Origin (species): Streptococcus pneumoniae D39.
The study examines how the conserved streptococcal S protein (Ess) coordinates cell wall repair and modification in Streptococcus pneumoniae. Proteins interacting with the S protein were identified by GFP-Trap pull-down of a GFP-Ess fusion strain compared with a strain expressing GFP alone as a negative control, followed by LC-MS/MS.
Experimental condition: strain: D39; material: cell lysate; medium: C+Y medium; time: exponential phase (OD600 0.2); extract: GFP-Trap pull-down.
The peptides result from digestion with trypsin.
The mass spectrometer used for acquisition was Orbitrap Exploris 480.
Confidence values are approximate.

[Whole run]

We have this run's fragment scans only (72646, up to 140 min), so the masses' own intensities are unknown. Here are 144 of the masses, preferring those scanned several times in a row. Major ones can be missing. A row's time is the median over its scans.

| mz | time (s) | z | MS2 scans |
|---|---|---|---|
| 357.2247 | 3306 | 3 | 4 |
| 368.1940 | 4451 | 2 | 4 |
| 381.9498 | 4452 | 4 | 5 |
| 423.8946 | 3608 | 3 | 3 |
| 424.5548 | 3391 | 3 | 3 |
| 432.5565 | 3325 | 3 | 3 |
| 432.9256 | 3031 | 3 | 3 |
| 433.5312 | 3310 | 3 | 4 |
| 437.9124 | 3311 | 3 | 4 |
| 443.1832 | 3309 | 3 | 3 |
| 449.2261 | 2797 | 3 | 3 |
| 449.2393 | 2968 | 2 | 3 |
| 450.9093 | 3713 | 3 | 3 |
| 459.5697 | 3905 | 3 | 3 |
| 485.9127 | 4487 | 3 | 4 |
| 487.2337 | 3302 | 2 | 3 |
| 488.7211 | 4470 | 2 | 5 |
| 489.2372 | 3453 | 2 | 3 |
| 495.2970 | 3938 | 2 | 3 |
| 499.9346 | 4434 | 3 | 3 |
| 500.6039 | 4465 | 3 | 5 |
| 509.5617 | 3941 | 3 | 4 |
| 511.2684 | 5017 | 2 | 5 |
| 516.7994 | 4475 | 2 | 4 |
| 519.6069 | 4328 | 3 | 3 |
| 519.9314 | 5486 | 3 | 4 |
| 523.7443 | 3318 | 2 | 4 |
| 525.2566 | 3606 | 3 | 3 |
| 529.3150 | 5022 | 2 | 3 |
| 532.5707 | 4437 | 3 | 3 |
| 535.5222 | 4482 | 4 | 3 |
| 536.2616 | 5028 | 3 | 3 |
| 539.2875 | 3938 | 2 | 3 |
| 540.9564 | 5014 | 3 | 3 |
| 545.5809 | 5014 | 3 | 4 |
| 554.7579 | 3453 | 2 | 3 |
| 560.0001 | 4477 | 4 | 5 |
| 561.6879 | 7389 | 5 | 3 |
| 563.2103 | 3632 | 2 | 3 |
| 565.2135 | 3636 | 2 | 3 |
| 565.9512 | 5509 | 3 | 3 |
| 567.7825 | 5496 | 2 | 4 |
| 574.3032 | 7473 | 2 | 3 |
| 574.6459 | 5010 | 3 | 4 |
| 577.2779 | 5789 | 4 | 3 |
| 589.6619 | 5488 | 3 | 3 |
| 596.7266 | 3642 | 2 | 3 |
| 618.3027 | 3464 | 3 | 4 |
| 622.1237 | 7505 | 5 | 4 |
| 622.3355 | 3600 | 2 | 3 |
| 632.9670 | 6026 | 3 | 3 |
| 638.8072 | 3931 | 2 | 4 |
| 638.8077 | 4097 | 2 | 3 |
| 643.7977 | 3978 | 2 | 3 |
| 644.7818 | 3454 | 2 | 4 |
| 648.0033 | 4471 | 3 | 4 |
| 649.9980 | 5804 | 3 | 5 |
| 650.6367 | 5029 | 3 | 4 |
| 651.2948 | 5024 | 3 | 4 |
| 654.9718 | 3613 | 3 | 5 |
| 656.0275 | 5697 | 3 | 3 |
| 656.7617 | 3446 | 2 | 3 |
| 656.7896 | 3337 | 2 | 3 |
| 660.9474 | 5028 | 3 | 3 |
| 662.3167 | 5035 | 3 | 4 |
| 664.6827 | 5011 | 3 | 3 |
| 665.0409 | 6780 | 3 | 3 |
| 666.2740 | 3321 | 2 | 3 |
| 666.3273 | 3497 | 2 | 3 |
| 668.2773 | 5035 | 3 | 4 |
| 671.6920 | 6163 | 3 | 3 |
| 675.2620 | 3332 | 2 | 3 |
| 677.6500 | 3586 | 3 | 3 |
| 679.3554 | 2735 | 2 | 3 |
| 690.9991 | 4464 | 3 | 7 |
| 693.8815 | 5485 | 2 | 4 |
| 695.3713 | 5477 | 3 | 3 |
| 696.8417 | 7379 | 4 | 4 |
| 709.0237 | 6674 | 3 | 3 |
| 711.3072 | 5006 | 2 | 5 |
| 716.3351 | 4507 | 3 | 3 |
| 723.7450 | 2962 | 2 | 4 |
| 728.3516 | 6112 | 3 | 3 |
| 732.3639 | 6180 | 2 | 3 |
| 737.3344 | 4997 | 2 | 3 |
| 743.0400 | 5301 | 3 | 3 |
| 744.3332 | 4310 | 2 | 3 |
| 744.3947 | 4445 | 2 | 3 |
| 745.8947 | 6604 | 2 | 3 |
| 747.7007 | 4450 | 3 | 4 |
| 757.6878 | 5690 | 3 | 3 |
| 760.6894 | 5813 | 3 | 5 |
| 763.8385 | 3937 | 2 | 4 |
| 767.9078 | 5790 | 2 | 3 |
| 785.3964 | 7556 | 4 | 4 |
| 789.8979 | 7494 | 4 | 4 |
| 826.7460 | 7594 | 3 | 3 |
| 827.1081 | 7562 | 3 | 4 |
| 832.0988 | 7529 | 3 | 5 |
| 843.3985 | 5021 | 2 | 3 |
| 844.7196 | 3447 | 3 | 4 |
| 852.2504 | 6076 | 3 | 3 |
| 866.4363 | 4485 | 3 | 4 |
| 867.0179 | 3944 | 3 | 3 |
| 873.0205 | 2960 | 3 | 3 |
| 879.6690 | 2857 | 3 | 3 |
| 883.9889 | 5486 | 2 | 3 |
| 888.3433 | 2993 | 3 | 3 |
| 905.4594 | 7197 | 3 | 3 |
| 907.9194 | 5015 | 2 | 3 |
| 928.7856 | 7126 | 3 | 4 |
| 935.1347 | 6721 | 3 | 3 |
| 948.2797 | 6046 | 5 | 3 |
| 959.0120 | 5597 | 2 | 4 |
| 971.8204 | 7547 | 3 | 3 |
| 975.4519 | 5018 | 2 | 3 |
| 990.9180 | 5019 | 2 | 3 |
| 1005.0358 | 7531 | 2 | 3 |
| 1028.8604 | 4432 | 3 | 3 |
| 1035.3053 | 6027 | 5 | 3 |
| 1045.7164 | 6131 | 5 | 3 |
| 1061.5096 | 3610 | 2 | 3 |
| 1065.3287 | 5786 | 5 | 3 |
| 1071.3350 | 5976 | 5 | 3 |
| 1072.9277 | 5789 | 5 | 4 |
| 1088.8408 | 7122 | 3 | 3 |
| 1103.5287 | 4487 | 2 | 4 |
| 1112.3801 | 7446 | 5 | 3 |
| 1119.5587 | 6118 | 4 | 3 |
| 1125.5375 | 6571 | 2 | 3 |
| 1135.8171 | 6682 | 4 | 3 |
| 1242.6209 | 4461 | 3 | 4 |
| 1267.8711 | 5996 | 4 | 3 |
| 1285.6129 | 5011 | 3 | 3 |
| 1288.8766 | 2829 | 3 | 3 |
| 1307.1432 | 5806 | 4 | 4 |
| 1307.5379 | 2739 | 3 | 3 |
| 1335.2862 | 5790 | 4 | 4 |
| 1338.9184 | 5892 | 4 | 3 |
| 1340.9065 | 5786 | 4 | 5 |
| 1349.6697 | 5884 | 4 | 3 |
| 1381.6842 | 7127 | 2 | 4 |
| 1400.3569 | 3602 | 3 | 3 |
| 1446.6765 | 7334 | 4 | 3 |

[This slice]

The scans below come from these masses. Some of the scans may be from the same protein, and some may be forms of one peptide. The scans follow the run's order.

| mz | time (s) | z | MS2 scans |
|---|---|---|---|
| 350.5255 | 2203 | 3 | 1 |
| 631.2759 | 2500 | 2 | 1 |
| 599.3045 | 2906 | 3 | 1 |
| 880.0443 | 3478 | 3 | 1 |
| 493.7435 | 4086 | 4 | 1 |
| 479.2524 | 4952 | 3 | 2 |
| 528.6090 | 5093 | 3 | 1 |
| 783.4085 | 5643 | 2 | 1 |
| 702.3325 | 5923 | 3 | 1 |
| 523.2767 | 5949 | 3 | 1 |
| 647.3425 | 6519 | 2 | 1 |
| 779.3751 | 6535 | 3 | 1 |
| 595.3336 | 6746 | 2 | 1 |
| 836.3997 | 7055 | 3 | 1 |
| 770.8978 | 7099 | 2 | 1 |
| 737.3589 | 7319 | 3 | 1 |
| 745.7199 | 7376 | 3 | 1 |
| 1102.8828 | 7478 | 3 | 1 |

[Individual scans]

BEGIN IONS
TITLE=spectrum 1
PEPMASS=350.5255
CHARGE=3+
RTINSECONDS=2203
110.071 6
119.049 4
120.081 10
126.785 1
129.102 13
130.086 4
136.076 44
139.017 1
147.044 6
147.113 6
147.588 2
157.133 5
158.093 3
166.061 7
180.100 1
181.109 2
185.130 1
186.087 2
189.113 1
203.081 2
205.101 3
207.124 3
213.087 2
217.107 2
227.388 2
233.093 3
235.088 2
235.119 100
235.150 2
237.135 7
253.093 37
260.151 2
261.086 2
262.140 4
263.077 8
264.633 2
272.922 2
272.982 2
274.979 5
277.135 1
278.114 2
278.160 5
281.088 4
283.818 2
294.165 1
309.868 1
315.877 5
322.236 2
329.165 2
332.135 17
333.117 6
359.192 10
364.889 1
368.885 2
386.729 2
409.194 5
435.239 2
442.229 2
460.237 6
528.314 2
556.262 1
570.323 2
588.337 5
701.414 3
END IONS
Labelled peaks:
ion	m/z
y1 +K	147.113
y2 +D	262.140
y3 +P	359.192
y3(2+)	180.100
y4 +T	460.237
y5 +K	588.337
y6 +L	701.414
y7(2+) +A	386.729
b2 +YN	278.114
y1-H2O	129.102
y1-NH3	130.086
y4-H2O	442.229
y5-H2O	570.323
y8-NH3(2+)	435.239
b2-NH3	261.086
imm(Y)	136.076
First choice: YNALKTPDK
ID confidence: 99%

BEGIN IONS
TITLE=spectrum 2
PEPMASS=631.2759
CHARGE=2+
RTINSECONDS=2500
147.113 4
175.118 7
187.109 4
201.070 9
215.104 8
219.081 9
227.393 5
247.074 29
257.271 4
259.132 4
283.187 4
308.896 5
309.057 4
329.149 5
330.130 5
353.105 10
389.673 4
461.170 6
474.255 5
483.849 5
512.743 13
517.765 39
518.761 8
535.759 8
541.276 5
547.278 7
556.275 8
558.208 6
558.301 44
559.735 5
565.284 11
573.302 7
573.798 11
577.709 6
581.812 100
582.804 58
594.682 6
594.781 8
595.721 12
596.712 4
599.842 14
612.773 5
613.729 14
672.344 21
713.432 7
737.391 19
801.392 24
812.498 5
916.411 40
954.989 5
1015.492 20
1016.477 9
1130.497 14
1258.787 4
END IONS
Labelled peaks:
ion	m/z
y1 +R	175.118
y5	558.301
y6 +N	672.344
y7 +E	801.392
y8 +D	916.411
y9 +V	1015.492
y10 +D	1130.497
b2 +MD	247.074
b4 +VD	461.170
y5-NH3	541.276
a2	219.081
internal DVD	330.130
First choice: MDVDENPNTAR
ID confidence: 99%

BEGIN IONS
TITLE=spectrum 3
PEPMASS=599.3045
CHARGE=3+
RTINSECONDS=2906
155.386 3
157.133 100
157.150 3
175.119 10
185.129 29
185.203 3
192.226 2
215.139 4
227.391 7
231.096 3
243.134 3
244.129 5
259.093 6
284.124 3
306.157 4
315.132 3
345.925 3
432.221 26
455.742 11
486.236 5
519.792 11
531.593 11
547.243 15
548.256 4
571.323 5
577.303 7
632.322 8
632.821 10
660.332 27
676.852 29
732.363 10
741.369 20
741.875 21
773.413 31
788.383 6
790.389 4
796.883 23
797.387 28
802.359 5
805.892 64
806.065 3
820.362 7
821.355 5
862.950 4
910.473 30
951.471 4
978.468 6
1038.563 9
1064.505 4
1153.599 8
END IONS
Labelled peaks:
ion	m/z
y1 +R	175.119
y3 +QE	432.221
y4 +D	547.243
y5 +I	660.332
y6 +L	773.413
y7 +H	910.473
y7(2+)	455.742
y8 +K	1038.563
y8(2+)	519.792
y9 +D	1153.599
y9(2+)	577.303
y11(2+) +AQ	676.852
y12(2+) +E	741.369
y13(2+) +E	805.892
b2 +AI	185.129
y10-H2O(2+)	632.322
y10-NH3(2+)	632.821
y12-H2O(2+)	732.363
y13-H2O(2+)	796.883
y13-NH3(2+)	797.387
a2	157.133
internal IE-CO	215.139
internal EE-CO	231.096
internal IE	243.134
internal DK	244.129
internal EE	259.093
internal AQD	315.132
y12(2+) isotope	741.875
First choice: AIEEAQDKHLIDQER as its M+1 isotope
ID confidence: 99%

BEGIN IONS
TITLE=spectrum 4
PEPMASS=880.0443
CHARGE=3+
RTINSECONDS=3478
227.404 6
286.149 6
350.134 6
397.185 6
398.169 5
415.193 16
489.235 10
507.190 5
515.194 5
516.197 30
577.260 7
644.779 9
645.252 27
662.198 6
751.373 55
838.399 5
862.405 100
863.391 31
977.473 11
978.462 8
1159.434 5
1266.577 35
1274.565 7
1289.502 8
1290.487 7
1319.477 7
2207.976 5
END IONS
Labelled peaks: no ion series assigned
First choice: none found

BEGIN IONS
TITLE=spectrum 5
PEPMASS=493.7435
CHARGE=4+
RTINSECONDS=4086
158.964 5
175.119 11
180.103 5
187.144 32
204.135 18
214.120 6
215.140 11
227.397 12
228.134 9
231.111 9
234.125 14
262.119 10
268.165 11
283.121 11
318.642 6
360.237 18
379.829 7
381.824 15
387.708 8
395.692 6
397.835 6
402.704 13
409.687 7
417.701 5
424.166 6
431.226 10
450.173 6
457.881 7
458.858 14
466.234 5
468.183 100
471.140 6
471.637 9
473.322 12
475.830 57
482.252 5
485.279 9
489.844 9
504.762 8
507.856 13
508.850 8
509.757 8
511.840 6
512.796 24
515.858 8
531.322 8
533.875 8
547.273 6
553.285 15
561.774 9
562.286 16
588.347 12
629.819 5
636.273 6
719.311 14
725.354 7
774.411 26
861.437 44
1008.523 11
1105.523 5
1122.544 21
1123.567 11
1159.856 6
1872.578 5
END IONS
Labelled peaks:
ion	m/z
y1 +R	175.119
y3 +GK	360.237
y4 +I	473.322
y5 +D	588.347
y7 +GE	774.411
y7(2+)	387.708
y8 +S	861.437
y8(2+)	431.226
y9 +F	1008.523
y9(2+)	504.762
y10 +N	1122.544
y10(2+)	561.774
b4	468.183
b5(2+) +P	283.121
b6 +A	636.273
b6(2+)	318.642
y10-NH3	1105.523
b4-H2O	450.173
b7-H2O	719.311
internal TI-CO	187.144
internal TI	215.140
internal IN	228.134
internal NF-CO	234.125
internal NF	262.119
First choice: HTDNPATINFSGEDIGKR
ID confidence: 99%

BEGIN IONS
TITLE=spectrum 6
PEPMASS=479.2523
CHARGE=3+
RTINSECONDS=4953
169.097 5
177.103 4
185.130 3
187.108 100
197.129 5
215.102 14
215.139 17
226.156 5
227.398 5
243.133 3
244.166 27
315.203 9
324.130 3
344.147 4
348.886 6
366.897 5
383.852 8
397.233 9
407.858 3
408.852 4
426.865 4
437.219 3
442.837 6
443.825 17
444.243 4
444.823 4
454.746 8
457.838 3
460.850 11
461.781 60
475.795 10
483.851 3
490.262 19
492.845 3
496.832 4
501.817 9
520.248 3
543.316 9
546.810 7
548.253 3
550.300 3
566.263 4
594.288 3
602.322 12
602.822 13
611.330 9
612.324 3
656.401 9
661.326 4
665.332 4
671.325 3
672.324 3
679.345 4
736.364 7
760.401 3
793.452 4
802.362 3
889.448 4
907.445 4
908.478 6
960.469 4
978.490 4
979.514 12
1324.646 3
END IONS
Labelled peaks:
ion	m/z
y2 +PK	244.166
y3 +A	315.203
y4 +E	444.243
y5 +V	543.316
y6 +L	656.401
y7 +H	793.452
y7(2+)	397.233
y8 +D	908.478
y8(2+)	454.746
y9 +A	979.514
y9(2+)	490.262
y10(2+) +I	546.810
y11(2+) +E	611.330
b2 +DV	215.102
b3 +E	344.147
y2-H2O	226.156
y11-H2O(2+)	602.322
y11-NH3(2+)	602.822
a2	187.108
internal AP	169.097
internal IA	185.130
internal EI-CO	215.139
internal EI	243.133
internal ADH	324.130
internal IADH	437.219
First choice: DVEIADHLVEAPK
ID confidence: 99%

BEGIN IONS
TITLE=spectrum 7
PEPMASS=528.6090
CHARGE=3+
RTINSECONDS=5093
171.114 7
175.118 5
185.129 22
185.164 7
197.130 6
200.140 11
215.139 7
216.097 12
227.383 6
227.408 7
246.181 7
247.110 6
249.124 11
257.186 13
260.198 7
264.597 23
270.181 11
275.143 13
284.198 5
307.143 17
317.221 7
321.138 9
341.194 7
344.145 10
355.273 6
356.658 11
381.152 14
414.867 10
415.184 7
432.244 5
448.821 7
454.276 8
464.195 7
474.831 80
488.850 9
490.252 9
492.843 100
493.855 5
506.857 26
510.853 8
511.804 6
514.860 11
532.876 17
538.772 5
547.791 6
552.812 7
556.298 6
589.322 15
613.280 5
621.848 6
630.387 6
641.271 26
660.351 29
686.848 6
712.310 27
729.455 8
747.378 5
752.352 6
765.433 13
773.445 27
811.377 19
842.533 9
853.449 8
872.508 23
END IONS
Labelled peaks:
ion	m/z
y2 +VK	246.181
y4 +DE	490.252
y5 +V	589.322
y6 +A	660.351
y7 +L	773.445
y8 +V	872.508
b3 +HEN	381.152
b4(2+) +M(+15.99)	264.597
b5 +I	641.271
b5(2+)	321.138
b6 +A	712.310
b6(2+)	356.658
b7 +V	811.377
b10(2+) +LAV	547.791
b7-CH4SO	747.378
a5	613.280
internal IAV	284.198
internal VDE	344.145
internal AVDE	415.184
First choice: HENM(+15.99)IAVLAVDEVK
ID confidence: 99%

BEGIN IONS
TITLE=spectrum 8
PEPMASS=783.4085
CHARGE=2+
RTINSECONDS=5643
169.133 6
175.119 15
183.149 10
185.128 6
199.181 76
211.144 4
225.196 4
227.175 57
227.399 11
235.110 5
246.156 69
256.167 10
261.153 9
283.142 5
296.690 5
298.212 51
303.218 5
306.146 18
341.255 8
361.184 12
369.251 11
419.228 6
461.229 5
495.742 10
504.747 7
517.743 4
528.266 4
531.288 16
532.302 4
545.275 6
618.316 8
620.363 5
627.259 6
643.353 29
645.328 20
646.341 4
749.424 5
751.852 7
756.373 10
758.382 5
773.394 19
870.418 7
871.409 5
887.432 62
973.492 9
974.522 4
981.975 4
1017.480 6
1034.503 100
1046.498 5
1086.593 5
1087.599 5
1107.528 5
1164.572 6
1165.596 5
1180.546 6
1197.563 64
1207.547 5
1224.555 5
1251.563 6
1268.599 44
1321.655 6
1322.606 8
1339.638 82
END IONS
Labelled peaks:
ion	m/z
y1 +R	175.119
y2 +A	246.156
y3 +D	361.184
y5 +GI	531.288
y6 +N	645.328
y7 +Q	773.394
y8 +N	887.432
y9 +F	1034.503
y10 +Y	1197.563
y11 +A	1268.599
y12 +A	1339.638
b2 +LI	227.175
b3 +A	298.212
b4 +A	369.251
y9-NH3	1017.480
y10-NH3	1180.546
y12-NH3	1322.606
a2	199.181
a4	341.255
internal IA	185.128
internal IAA	256.167
internal AAY	306.146
internal IAAY	419.228
First choice: LIAAYFNQNGIDAR
ID confidence: 99%

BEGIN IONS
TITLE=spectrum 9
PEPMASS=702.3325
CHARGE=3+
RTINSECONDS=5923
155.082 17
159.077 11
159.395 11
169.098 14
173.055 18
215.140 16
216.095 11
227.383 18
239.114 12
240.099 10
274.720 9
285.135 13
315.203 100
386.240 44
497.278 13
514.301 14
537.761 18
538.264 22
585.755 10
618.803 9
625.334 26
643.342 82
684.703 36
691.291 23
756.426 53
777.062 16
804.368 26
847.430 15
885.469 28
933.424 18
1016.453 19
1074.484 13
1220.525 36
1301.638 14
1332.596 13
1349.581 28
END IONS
Labelled peaks:
ion	m/z
y3 +PAK	315.203
y4 +A	386.240
y5 +Q	514.301
y6 +E	643.342
y7 +L	756.426
y8 +E	885.469
y12	1301.638
b2 +DG	173.055
b6	691.291
b7 +I	804.368
b8 +E	933.424
b11 +TGE	1220.525
b12 +E	1349.581
y5-NH3	497.278
y6-H2O	625.334
b9-H2O	1016.453
internal TG	159.077
internal AP	169.098
internal FH	285.135
First choice: DGSFFHIETGEELEQAPAK
ID confidence: 99%

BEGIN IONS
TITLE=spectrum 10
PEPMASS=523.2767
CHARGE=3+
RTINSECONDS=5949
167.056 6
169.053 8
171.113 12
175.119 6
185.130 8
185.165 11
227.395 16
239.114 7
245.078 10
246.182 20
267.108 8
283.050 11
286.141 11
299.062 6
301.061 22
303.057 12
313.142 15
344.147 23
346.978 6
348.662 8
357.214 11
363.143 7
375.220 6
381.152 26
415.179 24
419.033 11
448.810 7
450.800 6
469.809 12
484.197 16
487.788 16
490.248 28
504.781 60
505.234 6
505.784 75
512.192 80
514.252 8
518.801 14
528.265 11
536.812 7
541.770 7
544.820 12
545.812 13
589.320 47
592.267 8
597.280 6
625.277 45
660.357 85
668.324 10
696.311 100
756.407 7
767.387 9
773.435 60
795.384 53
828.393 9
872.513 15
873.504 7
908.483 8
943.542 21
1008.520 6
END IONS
Against scan 7, this peptide measures about 16.00 Da lighter. The peaks in common include scan 7's b3, y2, y4, y5, y6, y7 and y8. Moved by the same mass, divided by the ion's charge: that scan's b5 to 625.277, b5(2+) to 313.142, b6 to 696.311, b6(2+) to 348.662, b7 to 795.384.
Labelled peaks:
ion	m/z
y2 +VK	246.182
y3 +E	375.220
y4 +D	490.248
y5 +V	589.320
y6 +A	660.357
y7 +L	773.435
y8 +V	872.513
y9 +A	943.542
b2 +HE	267.108
b3 +N	381.152
b4 +M	512.192
b5 +I	625.277
b5(2+)	313.142
b6 +A	696.311
b6(2+)	348.662
b7 +V	795.384
b8 +L	908.483
y3-H2O	357.214
y7-NH3	756.407
b3-H2O	363.143
a2	239.114
a4	484.197
a5	597.280
a7	767.387
internal AV	171.113
internal IA	185.130
internal DE	245.078
internal AVD	286.141
internal VDE	344.147
First choice: HENMIAVLAVDEVK
ID confidence: 99%

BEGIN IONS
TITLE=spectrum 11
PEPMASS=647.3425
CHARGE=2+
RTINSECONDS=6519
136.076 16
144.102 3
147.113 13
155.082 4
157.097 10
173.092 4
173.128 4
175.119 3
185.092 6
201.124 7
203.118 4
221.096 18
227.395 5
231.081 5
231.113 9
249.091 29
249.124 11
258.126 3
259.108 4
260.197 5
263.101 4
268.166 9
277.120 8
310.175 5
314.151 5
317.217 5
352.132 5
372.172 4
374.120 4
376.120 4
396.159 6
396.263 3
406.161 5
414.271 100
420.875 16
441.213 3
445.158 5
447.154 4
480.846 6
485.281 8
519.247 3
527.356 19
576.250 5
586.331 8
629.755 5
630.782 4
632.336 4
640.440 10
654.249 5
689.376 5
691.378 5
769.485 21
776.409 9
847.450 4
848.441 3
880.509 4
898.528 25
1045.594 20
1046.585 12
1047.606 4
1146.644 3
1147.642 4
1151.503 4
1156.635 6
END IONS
Labelled peaks:
ion	m/z
y1 +K	147.113
y2 +L	260.197
y3 +G	317.217
y4 +P	414.271
y5 +L	527.356
y6 +I	640.440
y7 +E	769.485
y8 +E	898.528
y9 +F	1045.594
y10 +T	1146.644
b2 +M(+15.99)T	249.091
b3 +F	396.159
b5 +EE	654.249
y4-H2O	396.263
y8-H2O	880.509
b2-CH4SO	185.092
b2-H2O	231.081
a2	221.096
internal PG	155.082
internal TF-H2O	231.113
internal TF	249.124
internal FE-H2O	259.108
internal LPG	268.166
internal FE	277.120
internal FEE	406.161
internal FEEI	519.247
y10 isotope	1147.642
First choice: M(+15.99)TFEEILPGLK
ID confidence: 99%

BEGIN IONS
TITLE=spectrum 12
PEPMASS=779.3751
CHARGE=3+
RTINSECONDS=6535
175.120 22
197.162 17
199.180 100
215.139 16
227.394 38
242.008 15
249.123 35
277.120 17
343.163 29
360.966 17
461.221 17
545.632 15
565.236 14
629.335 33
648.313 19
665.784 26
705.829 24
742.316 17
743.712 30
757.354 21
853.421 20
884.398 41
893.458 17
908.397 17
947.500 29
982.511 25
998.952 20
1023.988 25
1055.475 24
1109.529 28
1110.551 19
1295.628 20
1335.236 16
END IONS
Labelled peaks:
ion	m/z
y1 +R	175.120
y4 +DM(+15.99)Q	565.236
y7 +SIK	893.458
y9 +SE	1109.529
y10 +W	1295.628
y10(2+)	648.313
y11(2+) +D	705.829
y14(2+) +DEL	884.398
y17(2+) +NDL	1055.475
y5-CH4SO	629.335
a2	199.180
internal LND	343.163
First choice: LLNDLDELDWSESIKDM(+15.99)QR
ID confidence: 90%

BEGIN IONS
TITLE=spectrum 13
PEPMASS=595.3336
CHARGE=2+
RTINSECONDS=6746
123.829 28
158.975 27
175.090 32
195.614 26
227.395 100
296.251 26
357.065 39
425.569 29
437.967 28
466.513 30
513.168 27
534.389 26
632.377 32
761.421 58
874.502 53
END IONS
Labelled peaks:
ion	m/z
y6	632.377
y7 +E	761.421
y8 +L	874.502
a2	175.090
First choice: MAILESVLASR
ID confidence: 90%

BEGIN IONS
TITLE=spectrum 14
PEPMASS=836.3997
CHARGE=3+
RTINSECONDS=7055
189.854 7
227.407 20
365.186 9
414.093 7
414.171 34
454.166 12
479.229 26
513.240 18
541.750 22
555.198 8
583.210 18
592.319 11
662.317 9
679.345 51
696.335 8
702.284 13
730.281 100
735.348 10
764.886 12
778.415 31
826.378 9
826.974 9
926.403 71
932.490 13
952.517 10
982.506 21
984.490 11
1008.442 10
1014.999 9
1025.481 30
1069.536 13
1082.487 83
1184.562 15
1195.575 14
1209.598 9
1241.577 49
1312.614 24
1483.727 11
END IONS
Labelled peaks:
ion	m/z
y3 +MSK	365.186
y4 +N	479.229
y5 +I	592.319
y6 +S	679.345
y7 +V	778.415
y9 +GF	982.506
y10 +S	1069.536
y11 +D	1184.562
y12 +G	1241.577
y13 +A	1312.614
b4	454.166
b5 +E	583.210
b6 +F	730.281
b7(2+) +P	414.171
b8 +V	926.403
b9 +V	1025.481
b9(2+)	513.240
b10 +G	1082.487
b10(2+)	541.750
b11 +I	1195.575
b13(2+) +AG	662.317
b20(2+)	1014.999
b9-NH3	1008.442
a6	702.284
First choice: HSNDEFPVVGIAGDSGFVSINMSK
ID confidence: 99%

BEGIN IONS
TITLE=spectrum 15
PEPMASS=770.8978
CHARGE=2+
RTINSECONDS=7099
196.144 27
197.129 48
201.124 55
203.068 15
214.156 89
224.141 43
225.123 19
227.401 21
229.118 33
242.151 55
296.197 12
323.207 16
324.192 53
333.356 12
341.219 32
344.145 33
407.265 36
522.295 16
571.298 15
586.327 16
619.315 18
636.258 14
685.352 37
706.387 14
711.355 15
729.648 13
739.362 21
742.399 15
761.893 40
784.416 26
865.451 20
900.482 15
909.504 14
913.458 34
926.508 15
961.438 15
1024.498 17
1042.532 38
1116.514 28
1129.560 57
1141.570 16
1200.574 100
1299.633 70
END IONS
Labelled peaks:
ion	m/z
y3 +FLK	407.265
y4 +D	522.295
y5 +Y	685.352
y6 +V	784.416
y7 +E	913.458
y9 +SE	1129.560
y10 +A	1200.574
y11 +V	1299.633
b2 +QL	242.151
b3 +V	341.219
y8-H2O	1024.498
b2-H2O	224.141
b2-NH3	225.123
b3-H2O	323.207
b3-NH3	324.192
b7-H2O	739.362
b10-H2O	1116.514
a2	214.156
precursor-H2O(2+)	761.893
internal EV-CO	201.124
internal EV	229.118
First choice: QLVASEEVYDFLK
ID confidence: 99%

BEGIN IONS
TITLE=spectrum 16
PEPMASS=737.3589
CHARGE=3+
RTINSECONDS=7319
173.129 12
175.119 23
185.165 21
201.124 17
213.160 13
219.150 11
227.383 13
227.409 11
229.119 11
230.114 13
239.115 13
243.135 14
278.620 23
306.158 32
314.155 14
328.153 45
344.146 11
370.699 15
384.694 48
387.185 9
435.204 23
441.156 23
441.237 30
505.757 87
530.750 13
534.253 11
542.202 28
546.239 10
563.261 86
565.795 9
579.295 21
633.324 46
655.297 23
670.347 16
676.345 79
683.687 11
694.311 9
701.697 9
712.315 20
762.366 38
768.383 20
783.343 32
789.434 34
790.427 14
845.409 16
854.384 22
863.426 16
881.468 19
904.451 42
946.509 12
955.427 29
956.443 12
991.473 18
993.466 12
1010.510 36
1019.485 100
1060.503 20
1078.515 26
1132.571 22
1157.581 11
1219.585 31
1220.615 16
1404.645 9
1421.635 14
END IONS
Labelled peaks:
ion	m/z
y1 +R	175.119
y2 +M	306.158
y3 +E	435.204
y4 +Q	563.261
y5 +I	676.345
y6 +L	789.434
y7 +D	904.451
y8 +D	1019.485
y9 +L	1132.571
y10 +S	1219.585
b3 +KEE	387.185
b4 +F	534.253
b5 +V	633.324
b6 +E	762.366
b7 +T	863.426
b8 +Q	991.473
b9 +S	1078.515
b12 +LDD	1421.635
y4-NH3	546.239
b7-H2O	845.409
b9-H2O	1060.503
b9-H2O(2+)	530.750
internal SL-CO	173.129
internal SL	201.124
internal VE	229.119
internal TQ	230.114
internal LDD	344.146
First choice: KEEFVETQSLDDLIQEMR
ID confidence: 99%

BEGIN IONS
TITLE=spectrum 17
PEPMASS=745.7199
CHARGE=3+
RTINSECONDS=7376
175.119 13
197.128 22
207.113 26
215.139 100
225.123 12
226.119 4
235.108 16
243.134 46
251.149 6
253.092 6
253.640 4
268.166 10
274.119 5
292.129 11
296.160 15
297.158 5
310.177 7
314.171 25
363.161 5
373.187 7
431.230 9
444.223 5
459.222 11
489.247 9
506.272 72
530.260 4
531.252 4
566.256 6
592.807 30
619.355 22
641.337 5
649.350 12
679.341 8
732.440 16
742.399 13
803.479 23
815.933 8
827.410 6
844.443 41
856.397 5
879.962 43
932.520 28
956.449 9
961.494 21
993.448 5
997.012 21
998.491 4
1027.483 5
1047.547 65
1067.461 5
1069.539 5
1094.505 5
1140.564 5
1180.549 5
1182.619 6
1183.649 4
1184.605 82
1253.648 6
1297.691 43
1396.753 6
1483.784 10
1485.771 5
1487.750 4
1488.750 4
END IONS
Labelled peaks:
ion	m/z
y1 +R	175.119
y4 +PAY	506.272
y4(2+)	253.640
y5 +L	619.355
y6 +L	732.440
y7 +A	803.479
y8 +E	932.520
y9 +D	1047.547
y10 +H	1184.605
y10(2+)	592.807
y11 +L	1297.691
y11(2+)	649.350
y12 +V	1396.753
y13 +S	1483.784
y13(2+)	742.399
y14(2+) +F	815.933
y15(2+) +G	844.443
y16(2+) +A	879.962
y17(2+) +Y	961.494
y18(2+) +A	997.012
b2 +EL	243.134
b3 +A	314.171
y4-NH3	489.247
b2-H2O	225.123
b3-H2O	296.160
b4-H2O	459.222
b5-H2O	530.260
a2	215.139
internal AY-CO	207.113
internal AY	235.108
internal LH	251.149
internal HD	253.092
internal YAG	292.129
First choice: ELAYAGFSVLHDEALLPAYR
ID confidence: 99%

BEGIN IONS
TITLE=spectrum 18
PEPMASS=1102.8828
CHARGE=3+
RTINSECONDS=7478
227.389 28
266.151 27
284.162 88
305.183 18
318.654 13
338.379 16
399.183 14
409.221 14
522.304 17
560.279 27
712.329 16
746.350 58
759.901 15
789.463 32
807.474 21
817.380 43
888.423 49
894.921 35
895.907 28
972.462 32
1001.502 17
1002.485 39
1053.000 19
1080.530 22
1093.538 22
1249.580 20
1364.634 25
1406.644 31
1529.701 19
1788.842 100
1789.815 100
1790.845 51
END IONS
Labelled peaks:
ion	m/z
y5	560.279
y7 +GE	746.350
y8 +A	817.380
y9 +A	888.423
y10 +L	1001.502
y13 +DTF	1364.634
b4	409.221
b5 +L	522.304
b8 +ATL	807.474
b14(2+)	759.901
b8-H2O	789.463
First choice: SIHALATLPIEENEFLYDTFLAAGENNNAK as its M+1 isotope
ID confidence: 90%

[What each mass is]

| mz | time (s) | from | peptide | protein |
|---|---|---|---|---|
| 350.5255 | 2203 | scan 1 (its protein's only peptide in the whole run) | YNALKTPDK | Chymotrypsinogen B (P00767) of Bos taurus, a contaminant (rests on one peptide) |
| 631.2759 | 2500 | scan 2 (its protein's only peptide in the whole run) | MDVDENPNTAR | trx (rests on one peptide) |
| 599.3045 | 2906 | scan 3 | AIEEAQDKHLIDQER as its M+1 isotope | atpC |
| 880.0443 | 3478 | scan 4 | unlabelled | - |
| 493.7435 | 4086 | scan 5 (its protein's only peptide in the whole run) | HTDNPATINFSGEDIGKR | Amino acid ABC transporter, amino acid-binding protein, putative (A0A0H2ZR83) (rests on one peptide) |
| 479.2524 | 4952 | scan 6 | DVEIADHLVEAPK | pyrB |
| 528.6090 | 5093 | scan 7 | HENM(+15.99)IAVLAVDEVK | atpC |
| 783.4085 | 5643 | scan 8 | LIAAYFNQNGIDAR | Aspartokinase (A0A0H2ZN74) |
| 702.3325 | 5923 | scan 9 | DGSFFHIETGEELEQAPAK | leuS |
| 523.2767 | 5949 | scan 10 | HENMIAVLAVDEVK | atpC |
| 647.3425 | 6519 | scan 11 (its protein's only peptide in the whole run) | M(+15.99)TFEEILPGLK | Thoeris anti-defense 2-like domain-containing protein (A0A0H2ZPV1) (rests on one peptide) |
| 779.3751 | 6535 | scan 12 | LLNDLDELDWSESIKDM(+15.99)QR | leuS |
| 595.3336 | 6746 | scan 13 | MAILESVLASR | pyrB |
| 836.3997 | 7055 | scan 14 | HSNDEFPVVGIAGDSGFVSINMSK | Aspartokinase (A0A0H2ZN74) |
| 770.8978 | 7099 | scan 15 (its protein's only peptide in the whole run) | QLVASEEVYDFLK | dpnD (rests on one peptide) |
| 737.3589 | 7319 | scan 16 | KEEFVETQSLDDLIQEMR | mapZ |
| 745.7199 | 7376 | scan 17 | ELAYAGFSVLHDEALLPAYR | Aspartokinase (A0A0H2ZN74) |
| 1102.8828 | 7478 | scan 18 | SIHALATLPIEENEFLYDTFLAAGENNNAK as its M+1 isotope | Aspartokinase (A0A0H2ZN74) |

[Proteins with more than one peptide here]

- Scans 3, 7 and 10: 2 peptides of ATP synthase epsilon chain (atpC, Q04N64). These scans cover residues 38-51 and 106-120 of its 139 residues.
- Scans 6 and 13: 2 peptides of Aspartate carbamoyltransferase catalytic subunit (pyrB, Q04K46). These scans cover residues 267-279 and 294-304 of its 307 residues.
- Scans 8, 14, 17 and 18: 4 peptides of Aspartokinase (SPD_0377, A0A0H2ZN74). These scans cover residues 96-139, 248-267 and 291-314 of its 454 residues.
- Scans 9 and 12: 2 peptides of Leucine--tRNA ligase (leuS, Q04MJ2). These scans cover residues 203-221 and 592-610 of its 833 residues.